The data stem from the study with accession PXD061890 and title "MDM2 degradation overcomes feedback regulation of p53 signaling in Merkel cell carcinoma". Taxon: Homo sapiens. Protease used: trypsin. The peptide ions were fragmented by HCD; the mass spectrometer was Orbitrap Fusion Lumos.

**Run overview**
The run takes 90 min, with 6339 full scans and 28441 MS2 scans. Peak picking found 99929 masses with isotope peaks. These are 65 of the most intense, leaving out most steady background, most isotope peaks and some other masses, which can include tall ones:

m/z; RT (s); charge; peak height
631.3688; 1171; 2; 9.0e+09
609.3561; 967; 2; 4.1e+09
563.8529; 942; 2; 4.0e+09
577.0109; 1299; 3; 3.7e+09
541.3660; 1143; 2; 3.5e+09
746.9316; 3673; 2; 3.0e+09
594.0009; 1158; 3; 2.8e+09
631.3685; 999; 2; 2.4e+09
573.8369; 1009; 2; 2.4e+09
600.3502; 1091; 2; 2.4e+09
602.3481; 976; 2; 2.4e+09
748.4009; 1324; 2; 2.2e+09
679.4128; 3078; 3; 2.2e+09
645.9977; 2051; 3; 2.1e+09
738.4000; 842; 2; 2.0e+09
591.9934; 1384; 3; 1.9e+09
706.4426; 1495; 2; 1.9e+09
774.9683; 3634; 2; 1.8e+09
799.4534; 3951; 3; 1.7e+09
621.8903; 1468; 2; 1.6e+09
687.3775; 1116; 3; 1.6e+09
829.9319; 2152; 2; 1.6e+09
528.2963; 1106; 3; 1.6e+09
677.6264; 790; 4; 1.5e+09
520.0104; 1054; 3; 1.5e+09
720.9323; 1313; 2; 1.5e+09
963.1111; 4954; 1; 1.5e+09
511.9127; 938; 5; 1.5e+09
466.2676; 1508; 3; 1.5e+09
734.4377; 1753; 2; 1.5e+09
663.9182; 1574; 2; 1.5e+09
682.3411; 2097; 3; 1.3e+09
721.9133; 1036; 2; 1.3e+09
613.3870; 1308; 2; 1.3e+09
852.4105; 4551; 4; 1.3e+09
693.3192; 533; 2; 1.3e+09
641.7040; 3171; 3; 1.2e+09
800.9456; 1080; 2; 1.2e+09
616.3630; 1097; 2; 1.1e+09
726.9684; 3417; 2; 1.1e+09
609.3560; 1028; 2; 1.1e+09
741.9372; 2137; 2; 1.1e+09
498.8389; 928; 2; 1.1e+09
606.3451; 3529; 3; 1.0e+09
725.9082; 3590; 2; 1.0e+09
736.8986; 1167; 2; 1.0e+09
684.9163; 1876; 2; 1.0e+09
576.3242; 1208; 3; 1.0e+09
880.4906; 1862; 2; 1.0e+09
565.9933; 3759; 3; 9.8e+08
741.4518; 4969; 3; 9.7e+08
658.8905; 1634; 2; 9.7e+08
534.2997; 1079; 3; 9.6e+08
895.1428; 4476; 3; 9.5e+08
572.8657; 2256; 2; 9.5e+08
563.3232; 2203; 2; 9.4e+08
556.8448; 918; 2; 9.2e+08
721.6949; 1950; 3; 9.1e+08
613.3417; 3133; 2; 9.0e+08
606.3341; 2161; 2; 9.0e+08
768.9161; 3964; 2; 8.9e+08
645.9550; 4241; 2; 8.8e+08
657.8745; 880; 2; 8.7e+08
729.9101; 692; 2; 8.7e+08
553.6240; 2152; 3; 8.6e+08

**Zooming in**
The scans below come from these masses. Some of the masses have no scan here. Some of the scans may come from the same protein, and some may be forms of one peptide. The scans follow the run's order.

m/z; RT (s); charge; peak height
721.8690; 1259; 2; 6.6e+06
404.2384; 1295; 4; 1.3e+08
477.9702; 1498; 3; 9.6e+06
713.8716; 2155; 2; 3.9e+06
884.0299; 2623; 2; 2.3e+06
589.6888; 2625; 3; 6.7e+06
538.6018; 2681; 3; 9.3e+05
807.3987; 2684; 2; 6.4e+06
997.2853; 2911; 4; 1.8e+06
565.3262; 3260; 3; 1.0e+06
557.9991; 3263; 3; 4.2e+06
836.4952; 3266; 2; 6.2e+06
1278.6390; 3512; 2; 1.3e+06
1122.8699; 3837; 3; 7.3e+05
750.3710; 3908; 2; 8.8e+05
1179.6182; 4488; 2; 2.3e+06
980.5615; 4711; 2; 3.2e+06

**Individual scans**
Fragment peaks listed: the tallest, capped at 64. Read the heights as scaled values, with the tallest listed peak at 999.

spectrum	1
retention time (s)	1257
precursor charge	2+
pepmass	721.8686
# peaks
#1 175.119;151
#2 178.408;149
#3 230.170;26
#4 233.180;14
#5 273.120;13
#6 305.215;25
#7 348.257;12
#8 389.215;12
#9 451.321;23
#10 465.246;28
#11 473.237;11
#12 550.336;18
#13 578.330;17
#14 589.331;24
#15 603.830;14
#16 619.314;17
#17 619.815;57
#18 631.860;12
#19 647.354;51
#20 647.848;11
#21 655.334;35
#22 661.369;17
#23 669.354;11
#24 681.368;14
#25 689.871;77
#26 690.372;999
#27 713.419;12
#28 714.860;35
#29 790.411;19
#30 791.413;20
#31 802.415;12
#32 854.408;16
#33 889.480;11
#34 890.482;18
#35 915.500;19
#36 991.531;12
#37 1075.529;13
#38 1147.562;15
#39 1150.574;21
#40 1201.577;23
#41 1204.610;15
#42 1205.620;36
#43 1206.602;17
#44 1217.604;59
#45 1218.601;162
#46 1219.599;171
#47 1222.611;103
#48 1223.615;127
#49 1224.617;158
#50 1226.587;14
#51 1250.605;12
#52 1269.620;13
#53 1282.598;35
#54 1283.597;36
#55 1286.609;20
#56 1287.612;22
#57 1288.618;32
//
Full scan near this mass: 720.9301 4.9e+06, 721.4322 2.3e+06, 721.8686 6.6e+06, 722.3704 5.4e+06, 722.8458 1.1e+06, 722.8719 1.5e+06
First choice: (+304.21)-C(+57.02)LM(+15.99)EVTVDR
Estimated confidence: highly likely
Protein: E3 ubiquitin-protein ligase UBR5 (UBR5, O95071)
Fragment assignments:
175.119 → y1
273.120 → y2-NH3
305.215 → cleaved tag
389.215 → y3
465.246 → b1
473.237 → y4-NH3
550.336 → a2
578.330 → b2
589.331 → y5
661.369 → b3-CH4SO
689.871 → precursor-CH4SO++
790.411 → b4-CH4SO
854.408 → b4
889.480 → b5-CH4SO
1250.605 → b8-H2O

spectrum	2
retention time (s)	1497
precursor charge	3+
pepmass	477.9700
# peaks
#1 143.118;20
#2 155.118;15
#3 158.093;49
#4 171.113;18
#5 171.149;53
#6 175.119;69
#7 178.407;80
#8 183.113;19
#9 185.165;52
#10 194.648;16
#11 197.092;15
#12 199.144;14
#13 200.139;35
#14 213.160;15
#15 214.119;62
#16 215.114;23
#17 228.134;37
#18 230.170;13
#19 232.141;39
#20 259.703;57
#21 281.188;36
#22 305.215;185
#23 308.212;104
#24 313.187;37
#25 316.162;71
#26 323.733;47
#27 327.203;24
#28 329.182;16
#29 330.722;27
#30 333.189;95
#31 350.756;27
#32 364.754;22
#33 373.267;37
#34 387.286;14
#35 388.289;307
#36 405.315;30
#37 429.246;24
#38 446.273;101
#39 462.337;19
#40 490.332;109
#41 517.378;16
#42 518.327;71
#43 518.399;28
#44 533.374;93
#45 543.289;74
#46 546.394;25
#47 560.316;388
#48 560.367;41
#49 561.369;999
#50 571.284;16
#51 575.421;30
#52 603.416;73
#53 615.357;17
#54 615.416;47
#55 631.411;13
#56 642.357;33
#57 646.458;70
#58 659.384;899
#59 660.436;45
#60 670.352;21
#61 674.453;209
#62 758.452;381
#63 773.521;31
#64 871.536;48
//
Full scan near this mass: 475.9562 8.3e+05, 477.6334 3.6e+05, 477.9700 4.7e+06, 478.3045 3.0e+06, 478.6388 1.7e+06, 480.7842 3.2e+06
First choice: AGK(+304.21)IVVNLTGR
Estimated confidence: almost certain
Protein: Small ribosomal subunit protein uS8 (RPS15A, P62244)
Fragment assignments:
158.093 → y1-NH3
171.149 → internal VV-CO
175.119 → y1
185.165 → internal IV-CO
199.144 → internal VV
200.139 → internal NL-CO
213.160 → internal IV
214.119 → internal VN
215.114 → y2-NH3
228.134 → internal NL
232.141 → y2
281.188 → b3++
305.215 → cleaved tag
313.187 → internal VVN
316.162 → y3-NH3
327.203 → internal VNL
329.182 → internal NLT
333.189 → y3
429.246 → y4-NH3
446.273 → y4
462.337 → internal GK(+304.21)-CO
490.332 → internal GK(+304.21)
518.399 → internal K(+304.21)I-CO
533.374 → a3
543.289 → y5-NH3
546.394 → internal K(+304.21)I
560.316 → y5
561.369 → b3
603.416 → internal GK(+304.21)I
642.357 → y6-NH3
646.458 → a4
659.384 → y6
674.453 → b4
758.452 → y7
773.521 → b5
871.536 → y8

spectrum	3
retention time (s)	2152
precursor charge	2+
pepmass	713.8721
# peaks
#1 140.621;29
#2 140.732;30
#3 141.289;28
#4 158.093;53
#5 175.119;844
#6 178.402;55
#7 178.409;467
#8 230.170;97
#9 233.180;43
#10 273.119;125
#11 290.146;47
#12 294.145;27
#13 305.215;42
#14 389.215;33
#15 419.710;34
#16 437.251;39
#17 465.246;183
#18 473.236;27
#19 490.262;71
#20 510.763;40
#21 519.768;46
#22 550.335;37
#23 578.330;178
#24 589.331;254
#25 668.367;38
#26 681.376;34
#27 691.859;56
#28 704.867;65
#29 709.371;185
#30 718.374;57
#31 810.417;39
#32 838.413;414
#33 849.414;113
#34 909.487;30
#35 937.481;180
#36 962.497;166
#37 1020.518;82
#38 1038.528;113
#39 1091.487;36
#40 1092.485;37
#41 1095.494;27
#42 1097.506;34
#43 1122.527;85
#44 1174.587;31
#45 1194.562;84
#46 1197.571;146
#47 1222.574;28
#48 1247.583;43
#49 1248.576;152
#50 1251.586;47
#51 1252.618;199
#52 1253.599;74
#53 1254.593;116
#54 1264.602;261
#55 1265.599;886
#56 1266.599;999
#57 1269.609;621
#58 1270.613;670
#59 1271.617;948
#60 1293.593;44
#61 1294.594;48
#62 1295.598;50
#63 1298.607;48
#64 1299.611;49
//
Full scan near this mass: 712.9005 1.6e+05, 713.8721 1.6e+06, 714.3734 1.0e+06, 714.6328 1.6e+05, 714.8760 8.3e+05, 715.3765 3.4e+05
Relative to scan 1, the neutral mass is about 15.99 Da lighter. Recurring here: scan 1's b1, b2, y1, y3 and y5. Moved by the same mass: that scan's b4 to 838.413.
First choice: (+304.21)-C(+57.02)LMEVTVDR
Estimated confidence: almost certain
Protein: E3 ubiquitin-protein ligase UBR5 (UBR5, O95071)
Fragment assignments:
158.093 → y1-NH3
175.119 → y1
273.119 → y2-NH3
290.146 → y2
305.215 → cleaved tag
389.215 → y3
437.251 → a1
465.246 → b1
473.236 → y4-NH3
490.262 → y4
550.335 → a2
578.330 → b2
589.331 → y5
681.376 → a3
704.867 → precursor-H2O++
709.371 → b3
718.374 → y6
810.417 → a4
838.413 → b4
849.414 → y7
909.487 → a5
937.481 → b5
962.497 → y8
1020.518 → b6-H2O
1038.528 → b6
1252.618 → b8

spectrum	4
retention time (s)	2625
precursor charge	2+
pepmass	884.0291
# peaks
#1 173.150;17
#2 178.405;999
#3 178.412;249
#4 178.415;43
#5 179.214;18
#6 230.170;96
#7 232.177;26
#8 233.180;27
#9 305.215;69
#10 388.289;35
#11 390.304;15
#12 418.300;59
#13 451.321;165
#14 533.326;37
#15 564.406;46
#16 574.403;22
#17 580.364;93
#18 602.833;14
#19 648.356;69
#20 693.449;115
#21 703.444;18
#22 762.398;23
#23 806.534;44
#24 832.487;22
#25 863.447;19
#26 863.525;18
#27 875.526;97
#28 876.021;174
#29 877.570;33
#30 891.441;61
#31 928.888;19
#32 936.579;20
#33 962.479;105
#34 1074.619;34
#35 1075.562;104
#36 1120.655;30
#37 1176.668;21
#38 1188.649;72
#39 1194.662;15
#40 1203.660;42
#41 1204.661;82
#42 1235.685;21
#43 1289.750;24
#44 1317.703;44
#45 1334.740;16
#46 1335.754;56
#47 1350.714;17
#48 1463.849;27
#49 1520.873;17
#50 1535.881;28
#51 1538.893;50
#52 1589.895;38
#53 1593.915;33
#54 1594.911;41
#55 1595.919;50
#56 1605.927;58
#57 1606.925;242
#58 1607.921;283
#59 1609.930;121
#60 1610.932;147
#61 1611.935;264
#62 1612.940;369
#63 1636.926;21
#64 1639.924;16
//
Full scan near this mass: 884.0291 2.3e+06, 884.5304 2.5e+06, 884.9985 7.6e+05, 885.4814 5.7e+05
First choice: (+304.21)-LREEIEELK(+304.21)
Estimated confidence: highly likely
Protein: General vesicular transport factor p115 (USO1, O60763)
Fragment assignments:
305.215 → cleaved tag
390.304 → a1
418.300 → b1
451.321 → y1
564.406 → y2
574.403 → b2
693.449 → y3
703.444 → b3
832.487 → b4
875.526 → precursor-NH3++
876.021 → precursor-NH3++ isotope
1074.619 → b6
1203.660 → b7

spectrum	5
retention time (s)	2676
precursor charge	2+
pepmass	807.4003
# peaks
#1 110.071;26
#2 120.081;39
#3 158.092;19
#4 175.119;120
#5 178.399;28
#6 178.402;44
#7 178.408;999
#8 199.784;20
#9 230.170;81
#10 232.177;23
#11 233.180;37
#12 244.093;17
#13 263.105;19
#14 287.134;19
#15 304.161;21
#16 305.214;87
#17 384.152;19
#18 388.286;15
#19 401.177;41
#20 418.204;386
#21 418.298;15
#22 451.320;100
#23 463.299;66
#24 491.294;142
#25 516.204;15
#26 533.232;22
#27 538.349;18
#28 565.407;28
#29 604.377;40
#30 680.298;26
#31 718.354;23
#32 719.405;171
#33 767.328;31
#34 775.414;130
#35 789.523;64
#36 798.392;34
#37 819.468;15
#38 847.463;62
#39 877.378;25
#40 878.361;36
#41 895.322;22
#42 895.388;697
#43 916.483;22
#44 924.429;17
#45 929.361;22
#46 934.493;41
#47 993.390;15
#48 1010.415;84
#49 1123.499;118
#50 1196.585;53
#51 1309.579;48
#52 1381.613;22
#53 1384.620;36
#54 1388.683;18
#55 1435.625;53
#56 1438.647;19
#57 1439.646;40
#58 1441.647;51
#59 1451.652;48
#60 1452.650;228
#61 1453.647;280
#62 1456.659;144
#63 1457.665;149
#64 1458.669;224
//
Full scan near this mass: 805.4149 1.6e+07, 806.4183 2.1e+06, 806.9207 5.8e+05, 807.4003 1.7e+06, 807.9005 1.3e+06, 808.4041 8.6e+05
First choice: (+304.21)-WLDGASFDNER
Estimated confidence: almost certain
Protein: E3 ubiquitin-protein ligase UBR5 (UBR5, O95071)
Fragment assignments:
120.081 → F immonium
158.092 → y1-NH3
175.119 → y1
244.093 → internal NE
287.134 → y2-NH3
304.161 → y2
305.214 → cleaved tag
401.177 → y3-NH3
418.204 → y3
463.299 → a1
491.294 → b1
516.204 → y4-NH3
533.232 → y4
604.377 → b2
680.298 → y5
719.405 → b3
767.328 → y6
798.392 → precursor-H2O++
819.468 → a5
847.463 → b5
877.378 → y8-H2O
878.361 → y8-NH3
895.388 → y8
916.483 → b6-H2O
934.493 → b6
993.390 → y9-NH3
1010.415 → y9
1123.499 → y10
1196.585 → b8

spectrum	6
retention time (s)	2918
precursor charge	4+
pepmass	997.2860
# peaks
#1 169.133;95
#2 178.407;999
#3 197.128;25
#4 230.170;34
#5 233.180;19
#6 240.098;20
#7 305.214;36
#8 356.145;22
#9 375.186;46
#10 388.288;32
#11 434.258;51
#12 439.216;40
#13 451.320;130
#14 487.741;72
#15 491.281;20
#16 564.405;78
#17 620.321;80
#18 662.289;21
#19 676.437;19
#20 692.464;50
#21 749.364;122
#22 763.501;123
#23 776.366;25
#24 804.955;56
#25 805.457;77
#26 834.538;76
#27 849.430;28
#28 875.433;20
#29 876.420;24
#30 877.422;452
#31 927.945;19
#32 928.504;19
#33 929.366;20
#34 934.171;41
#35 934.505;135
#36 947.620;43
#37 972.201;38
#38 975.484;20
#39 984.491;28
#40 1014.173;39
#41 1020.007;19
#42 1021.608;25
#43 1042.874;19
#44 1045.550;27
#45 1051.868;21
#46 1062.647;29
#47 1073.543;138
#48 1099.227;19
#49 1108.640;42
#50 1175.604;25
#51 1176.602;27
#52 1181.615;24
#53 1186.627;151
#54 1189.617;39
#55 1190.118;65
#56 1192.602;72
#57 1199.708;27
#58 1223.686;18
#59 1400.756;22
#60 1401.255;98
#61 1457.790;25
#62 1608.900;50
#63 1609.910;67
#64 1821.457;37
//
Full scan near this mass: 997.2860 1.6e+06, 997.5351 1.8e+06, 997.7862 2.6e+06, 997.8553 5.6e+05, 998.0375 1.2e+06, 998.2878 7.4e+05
First choice: (+304.21)-EGEEQPVLPEETESSK(+304.21)PGPSAHDLAAQLK(+304.21)
Estimated confidence: almost certain
Protein: E3 ubiquitin-protein ligase UBR5 (UBR5, O95071)
Fragment assignments:
169.133 → internal PV-CO
197.128 → internal PV
305.214 → cleaved tag
356.145 → internal PEE
434.258 → b1
451.320 → y1
491.281 → b2
564.405 → y2
620.321 → b3
692.464 → y3
749.364 → b4
763.501 → y4
804.955 → y13++
805.457 → y13++ isotope
834.538 → y5
849.430 → a5
877.422 → b5
934.171 → y21+++
947.620 → y6
1045.550 → a7
1062.647 → y7
1073.543 → b7
1186.627 → b8
1189.617 → b16++
1190.118 → b16++ isotope
1199.708 → y8
1400.756 → y21++
1608.900 → y13
1609.910 → y13 isotope

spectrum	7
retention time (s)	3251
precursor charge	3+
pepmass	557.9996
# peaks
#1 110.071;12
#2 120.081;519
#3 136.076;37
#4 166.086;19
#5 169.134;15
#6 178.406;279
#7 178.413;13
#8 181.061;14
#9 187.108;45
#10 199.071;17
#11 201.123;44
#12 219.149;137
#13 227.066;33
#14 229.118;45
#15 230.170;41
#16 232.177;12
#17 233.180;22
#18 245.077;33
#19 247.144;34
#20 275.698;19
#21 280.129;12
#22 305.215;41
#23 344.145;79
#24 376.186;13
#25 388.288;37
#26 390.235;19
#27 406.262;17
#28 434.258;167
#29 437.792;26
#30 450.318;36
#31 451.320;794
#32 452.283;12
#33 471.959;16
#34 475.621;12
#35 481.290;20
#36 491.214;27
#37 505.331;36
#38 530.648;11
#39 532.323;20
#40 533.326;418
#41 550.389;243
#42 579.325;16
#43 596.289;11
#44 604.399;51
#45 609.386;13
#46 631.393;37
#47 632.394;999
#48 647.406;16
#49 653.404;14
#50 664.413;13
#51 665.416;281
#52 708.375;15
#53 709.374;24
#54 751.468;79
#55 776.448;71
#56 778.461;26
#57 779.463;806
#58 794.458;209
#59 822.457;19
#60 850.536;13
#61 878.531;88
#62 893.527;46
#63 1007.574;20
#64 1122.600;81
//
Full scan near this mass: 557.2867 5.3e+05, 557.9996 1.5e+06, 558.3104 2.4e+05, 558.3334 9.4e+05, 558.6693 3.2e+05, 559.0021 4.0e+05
First choice: (+304.21)-EVVFVEDVK(+304.21)
Estimated confidence: almost certain
Protein: E3 ubiquitin-protein ligase UBR5 (UBR5, O95071)
Fragment assignments:
120.081 → F immonium
201.123 → internal VE-CO
219.149 → internal VF-CO
227.066 → internal ED-H2O
229.118 → internal VE
245.077 → internal ED
247.144 → internal VF
275.698 → y2++
305.215 → cleaved tag
344.145 → internal VED
376.186 → internal FVE
406.262 → a1
434.258 → b1
451.320 → y1
491.214 → internal FVED
505.331 → a2
533.326 → b2
550.389 → y2
604.399 → a3
632.394 → b3
647.406 → y3-H2O
665.416 → y3
751.468 → a4
776.448 → y4-H2O
779.463 → b4
794.458 → y4
850.536 → a5
878.531 → b5
893.527 → y5
1007.574 → b6
1122.600 → b7

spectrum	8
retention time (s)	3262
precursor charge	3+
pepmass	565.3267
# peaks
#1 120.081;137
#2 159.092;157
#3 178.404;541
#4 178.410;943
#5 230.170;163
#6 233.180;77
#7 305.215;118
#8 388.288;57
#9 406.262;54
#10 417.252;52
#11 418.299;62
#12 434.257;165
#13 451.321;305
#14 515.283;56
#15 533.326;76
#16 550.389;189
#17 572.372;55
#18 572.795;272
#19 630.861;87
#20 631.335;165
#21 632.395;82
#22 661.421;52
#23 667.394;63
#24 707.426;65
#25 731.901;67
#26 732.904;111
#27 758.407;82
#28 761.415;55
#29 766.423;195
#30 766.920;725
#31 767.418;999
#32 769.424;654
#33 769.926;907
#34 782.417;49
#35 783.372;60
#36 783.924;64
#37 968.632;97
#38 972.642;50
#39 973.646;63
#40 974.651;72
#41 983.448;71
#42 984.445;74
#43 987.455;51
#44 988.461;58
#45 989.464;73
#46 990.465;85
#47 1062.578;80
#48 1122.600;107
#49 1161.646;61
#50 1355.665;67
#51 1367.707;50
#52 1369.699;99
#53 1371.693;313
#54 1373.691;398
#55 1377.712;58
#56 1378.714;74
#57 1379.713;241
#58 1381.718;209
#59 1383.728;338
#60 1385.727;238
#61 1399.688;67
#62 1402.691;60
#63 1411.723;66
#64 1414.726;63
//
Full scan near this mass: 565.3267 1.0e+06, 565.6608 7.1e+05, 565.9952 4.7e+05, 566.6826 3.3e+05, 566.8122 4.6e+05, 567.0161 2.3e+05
First choice: (+304.21)-EVVFVEDVK(+304.21) with a sodium ion in place of a proton (+21.982 Da); the site is not settled
Estimated confidence: about even
Protein: E3 ubiquitin-protein ligase UBR5 (UBR5, O95071), if the peptide is right
Fragment assignments:
120.081 → F immonium
305.215 → cleaved tag
406.262 → a1
434.257 → b1
451.321 → y1
533.326 → b2
550.389 → y2
630.861 → y8++
632.395 → b3
1062.578 → y6
1161.646 → y7

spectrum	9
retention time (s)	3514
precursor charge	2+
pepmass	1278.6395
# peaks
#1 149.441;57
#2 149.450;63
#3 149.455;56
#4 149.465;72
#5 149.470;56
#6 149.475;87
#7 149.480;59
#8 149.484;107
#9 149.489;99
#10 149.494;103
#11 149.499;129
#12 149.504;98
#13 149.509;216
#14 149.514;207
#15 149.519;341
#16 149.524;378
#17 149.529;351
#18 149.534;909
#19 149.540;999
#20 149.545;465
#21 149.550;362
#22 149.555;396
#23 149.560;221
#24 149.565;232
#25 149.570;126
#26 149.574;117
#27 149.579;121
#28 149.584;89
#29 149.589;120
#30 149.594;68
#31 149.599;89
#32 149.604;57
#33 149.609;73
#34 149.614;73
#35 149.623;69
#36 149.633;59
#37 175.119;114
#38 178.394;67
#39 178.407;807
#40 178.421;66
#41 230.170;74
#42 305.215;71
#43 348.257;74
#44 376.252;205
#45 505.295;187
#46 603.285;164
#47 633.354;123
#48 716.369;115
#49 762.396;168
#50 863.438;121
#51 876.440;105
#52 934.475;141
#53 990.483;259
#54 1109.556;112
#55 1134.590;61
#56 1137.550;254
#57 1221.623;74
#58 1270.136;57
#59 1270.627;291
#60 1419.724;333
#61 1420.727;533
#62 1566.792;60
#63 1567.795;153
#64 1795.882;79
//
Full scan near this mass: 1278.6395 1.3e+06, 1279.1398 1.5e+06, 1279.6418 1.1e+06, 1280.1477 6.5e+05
First choice: (+304.21)-AEQENNFPTSSIAFLGQNER
Estimated confidence: almost certain
Protein: E3 ubiquitin-protein ligase UBR5 (UBR5, O95071)
Fragment assignments:
175.119 → y1
305.215 → cleaved tag
348.257 → a1
376.252 → b1
505.295 → b2
603.285 → y5
633.354 → b3
716.369 → y6
762.396 → b4
863.438 → y7
876.440 → b5
934.475 → y8
990.483 → b6
1109.556 → a7
1134.590 → y10
1137.550 → b7
1221.623 → y11
1419.724 → y13
1420.727 → y13 isotope
1566.792 → y14

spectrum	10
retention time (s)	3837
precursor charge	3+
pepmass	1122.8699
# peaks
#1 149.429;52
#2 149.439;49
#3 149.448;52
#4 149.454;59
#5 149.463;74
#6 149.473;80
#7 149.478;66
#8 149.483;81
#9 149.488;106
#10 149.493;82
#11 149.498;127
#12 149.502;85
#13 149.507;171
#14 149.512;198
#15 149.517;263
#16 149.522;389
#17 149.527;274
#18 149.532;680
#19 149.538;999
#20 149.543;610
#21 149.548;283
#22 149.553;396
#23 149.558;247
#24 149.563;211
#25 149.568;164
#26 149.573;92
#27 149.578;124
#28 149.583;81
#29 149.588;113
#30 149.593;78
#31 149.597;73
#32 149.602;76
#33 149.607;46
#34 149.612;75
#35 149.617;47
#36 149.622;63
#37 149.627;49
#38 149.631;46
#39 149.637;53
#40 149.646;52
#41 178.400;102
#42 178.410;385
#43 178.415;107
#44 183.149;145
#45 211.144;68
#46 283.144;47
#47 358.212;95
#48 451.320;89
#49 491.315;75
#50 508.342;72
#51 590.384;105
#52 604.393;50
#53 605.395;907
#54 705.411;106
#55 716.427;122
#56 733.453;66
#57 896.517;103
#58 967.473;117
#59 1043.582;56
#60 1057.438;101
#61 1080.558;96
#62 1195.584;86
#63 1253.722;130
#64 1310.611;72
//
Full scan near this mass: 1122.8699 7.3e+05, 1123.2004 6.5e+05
First choice: (+304.21)-SVVDM(+15.99)DLDDTDDGDDNAPLFYQPGK(+304.21)
Estimated confidence: almost certain
Protein: E3 ubiquitin-protein ligase UBR5 (UBR5, O95071)
Fragment assignments:
358.212 → internal PLF
451.320 → y1
491.315 → b2
508.342 → y2
590.384 → b3
605.395 → y3
705.411 → b4
716.427 → y4-NH3
733.453 → y4
896.517 → y5
967.473 → b6
1043.582 → y6
1080.558 → b7
1195.584 → b8
1253.722 → y8
1310.611 → b9

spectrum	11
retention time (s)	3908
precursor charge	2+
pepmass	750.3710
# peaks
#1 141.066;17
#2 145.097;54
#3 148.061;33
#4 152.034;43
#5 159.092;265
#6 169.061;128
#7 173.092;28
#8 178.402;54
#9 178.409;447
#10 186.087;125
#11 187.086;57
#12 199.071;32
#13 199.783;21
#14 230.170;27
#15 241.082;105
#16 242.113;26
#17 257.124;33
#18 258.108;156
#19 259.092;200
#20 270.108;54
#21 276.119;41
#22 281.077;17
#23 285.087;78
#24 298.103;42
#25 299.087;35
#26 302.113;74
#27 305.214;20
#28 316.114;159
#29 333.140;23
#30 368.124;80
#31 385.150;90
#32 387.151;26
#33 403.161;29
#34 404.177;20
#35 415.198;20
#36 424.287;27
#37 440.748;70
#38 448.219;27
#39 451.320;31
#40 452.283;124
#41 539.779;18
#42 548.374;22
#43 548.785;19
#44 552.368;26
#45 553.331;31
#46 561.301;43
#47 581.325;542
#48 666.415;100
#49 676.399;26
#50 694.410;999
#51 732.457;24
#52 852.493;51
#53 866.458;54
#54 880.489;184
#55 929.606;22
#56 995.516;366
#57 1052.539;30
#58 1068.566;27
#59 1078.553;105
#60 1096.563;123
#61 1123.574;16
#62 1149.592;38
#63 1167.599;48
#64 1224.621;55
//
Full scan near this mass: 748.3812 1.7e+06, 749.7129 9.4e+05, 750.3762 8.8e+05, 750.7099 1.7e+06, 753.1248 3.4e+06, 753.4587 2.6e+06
First choice: (+304.21)-FEIWDTAGQE
Estimated confidence: almost certain
Protein: Ras-related protein Rab-5A (RAB5A, P20339) (or a close relative)
Fragment assignments:
145.097 → internal TA-CO
148.061 → y1
159.092 → W immonium
173.092 → internal TA
186.087 → internal GQ
257.124 → internal AGQ
258.108 → y2-H2O
259.092 → y2-NH3
276.119 → y2
302.113 → internal WD
305.214 → cleaved tag
316.114 → y3-NH3
333.140 → y3
385.150 → internal WDT-H2O
387.151 → y4-NH3
403.161 → internal WDT
404.177 → y4
415.198 → internal IWD
424.287 → a1
452.283 → b1
553.331 → a2
581.325 → b2
666.415 → a3
676.399 → b3-H2O
694.410 → b3
852.493 → a4
880.489 → b4
995.516 → b5
1068.566 → a6
1078.553 → b6-H2O
1096.563 → b6
1149.592 → b7-H2O
1167.599 → b7
1224.621 → b8

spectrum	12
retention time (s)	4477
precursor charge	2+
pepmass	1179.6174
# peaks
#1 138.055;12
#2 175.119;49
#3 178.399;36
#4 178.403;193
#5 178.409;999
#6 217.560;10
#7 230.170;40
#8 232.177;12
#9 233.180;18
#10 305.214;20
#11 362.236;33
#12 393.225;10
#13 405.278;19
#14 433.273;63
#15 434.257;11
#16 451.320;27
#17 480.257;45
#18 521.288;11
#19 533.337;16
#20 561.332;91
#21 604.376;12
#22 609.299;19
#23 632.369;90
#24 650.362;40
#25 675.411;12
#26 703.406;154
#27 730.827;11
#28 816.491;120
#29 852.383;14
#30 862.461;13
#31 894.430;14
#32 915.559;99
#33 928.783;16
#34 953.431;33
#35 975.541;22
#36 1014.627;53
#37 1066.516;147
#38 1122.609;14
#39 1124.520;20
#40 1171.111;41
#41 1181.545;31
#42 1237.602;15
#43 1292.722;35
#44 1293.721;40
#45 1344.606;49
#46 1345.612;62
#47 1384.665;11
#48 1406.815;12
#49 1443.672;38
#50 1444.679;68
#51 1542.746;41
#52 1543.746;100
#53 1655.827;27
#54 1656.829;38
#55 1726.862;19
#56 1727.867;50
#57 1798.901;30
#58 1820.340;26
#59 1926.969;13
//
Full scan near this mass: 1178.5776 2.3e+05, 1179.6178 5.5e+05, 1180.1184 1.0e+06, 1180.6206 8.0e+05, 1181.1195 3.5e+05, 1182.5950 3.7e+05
First choice: (+304.21)-GAQAAIVVYDITNEESFAR
Estimated confidence: almost certain
Protein: Ras-related protein Rab-5A (RAB5A, P20339)
Fragment assignments:
175.119 → y1
305.214 → cleaved tag
362.236 → b1
393.225 → y3
405.278 → a2
433.273 → b2
480.257 → y4
533.337 → a3
561.332 → b3
604.376 → a4
609.299 → y5
632.369 → b4
675.411 → a5
703.406 → b5
816.491 → b6
852.383 → y7
915.559 → b7
953.431 → y8
1014.627 → b8
1066.516 → y9
1171.111 → precursor-NH3++
1181.545 → y10
1292.722 → b10
1293.721 → b10 isotope
1344.606 → y11
1345.612 → y11 isotope
1443.672 → y12
1542.746 → y13
1655.827 → y14
1656.829 → y14 isotope
1726.862 → y15

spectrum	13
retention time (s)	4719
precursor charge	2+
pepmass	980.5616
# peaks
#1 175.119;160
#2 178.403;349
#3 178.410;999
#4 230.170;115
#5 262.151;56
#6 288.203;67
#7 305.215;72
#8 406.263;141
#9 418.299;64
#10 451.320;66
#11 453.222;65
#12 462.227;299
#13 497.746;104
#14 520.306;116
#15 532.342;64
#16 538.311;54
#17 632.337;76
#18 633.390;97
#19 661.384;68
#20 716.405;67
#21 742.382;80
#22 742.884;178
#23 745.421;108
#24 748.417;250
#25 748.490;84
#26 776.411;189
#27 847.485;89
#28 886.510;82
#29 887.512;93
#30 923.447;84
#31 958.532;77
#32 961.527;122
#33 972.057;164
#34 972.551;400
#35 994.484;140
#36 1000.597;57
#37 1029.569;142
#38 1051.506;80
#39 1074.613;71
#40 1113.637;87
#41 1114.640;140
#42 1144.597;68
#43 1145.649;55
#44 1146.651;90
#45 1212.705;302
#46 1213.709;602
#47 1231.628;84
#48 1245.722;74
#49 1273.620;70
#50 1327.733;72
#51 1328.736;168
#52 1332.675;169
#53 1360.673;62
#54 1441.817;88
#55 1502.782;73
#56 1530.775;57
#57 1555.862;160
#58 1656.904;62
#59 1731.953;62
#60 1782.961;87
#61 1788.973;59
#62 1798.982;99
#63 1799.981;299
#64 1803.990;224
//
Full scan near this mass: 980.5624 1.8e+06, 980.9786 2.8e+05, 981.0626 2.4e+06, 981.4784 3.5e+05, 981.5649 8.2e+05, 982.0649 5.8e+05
First choice: (+304.21)-TNLDVNLAVNNLLSR
Estimated confidence: almost certain
Protein: E3 ubiquitin-protein ligase UBR5 (UBR5, O95071)
Fragment assignments:
175.119 → y1
262.151 → y2
305.215 → cleaved tag
406.263 → b1
520.306 → b2
633.390 → b3
716.405 → y6
748.417 → b4
847.485 → b5
886.510 → y8
961.527 → b6
1074.613 → b7
1113.637 → y10
1145.649 → b8
1212.705 → y11
1327.733 → y12

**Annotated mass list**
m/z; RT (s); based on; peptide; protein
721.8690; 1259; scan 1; (+304.21)-C(+57.02)LM(+15.99)EVTVDR; UBR5
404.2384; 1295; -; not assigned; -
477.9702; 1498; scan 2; AGK(+304.21)IVVNLTGR; RPS15A
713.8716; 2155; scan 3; (+304.21)-C(+57.02)LMEVTVDR; UBR5
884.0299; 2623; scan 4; (+304.21)-LREEIEELK(+304.21); USO1
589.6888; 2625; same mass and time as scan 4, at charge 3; (+304.21)-LREEIEELK(+304.21); USO1
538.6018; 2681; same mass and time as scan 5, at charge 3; (+304.21)-WLDGASFDNER; UBR5
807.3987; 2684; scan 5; (+304.21)-WLDGASFDNER; UBR5
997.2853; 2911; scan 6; (+304.21)-EGEEQPVLPEETESSK(+304.21)PGPSAHDLAAQLK(+304.21); UBR5
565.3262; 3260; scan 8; (+304.21)-EVVFVEDVK(+304.21), carrying a sodium ion in place of a proton (+21.982 Da) at an undetermined site (only a guess); UBR5, if the peptide is right
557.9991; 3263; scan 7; (+304.21)-EVVFVEDVK(+304.21); UBR5
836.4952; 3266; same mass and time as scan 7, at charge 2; (+304.21)-EVVFVEDVK(+304.21); UBR5
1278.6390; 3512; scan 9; (+304.21)-AEQENNFPTSSIAFLGQNER; UBR5
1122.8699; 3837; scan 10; (+304.21)-SVVDM(+15.99)DLDDTDDGDDNAPLFYQPGK(+304.21); UBR5
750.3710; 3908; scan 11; (+304.21)-FEIWDTAGQE; RAB5A (or a close relative)
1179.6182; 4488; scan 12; (+304.21)-GAQAAIVVYDITNEESFAR; RAB5A
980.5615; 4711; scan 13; (+304.21)-TNLDVNLAVNNLLSR; UBR5

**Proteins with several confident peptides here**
- Scans 1, 3, 5, 6, 7, 9, 10 and 13: 7 peptides of E3 ubiquitin-protein ligase UBR5 (UBR5, O95071). These scans cover residues 212-226, 322-332, 655-663, 778-797, 2084-2092, 2121-2149 and 2486-2510 of its 2799 residues. Scan 8 may belong here too.
- Scans 11 and 12: 2 peptides of Ras-related protein Rab-5A (RAB5A, P20339). These scans cover residues 71-80 and 92-110 of its 215 residues. 1 of the peptides could also come from a close relative.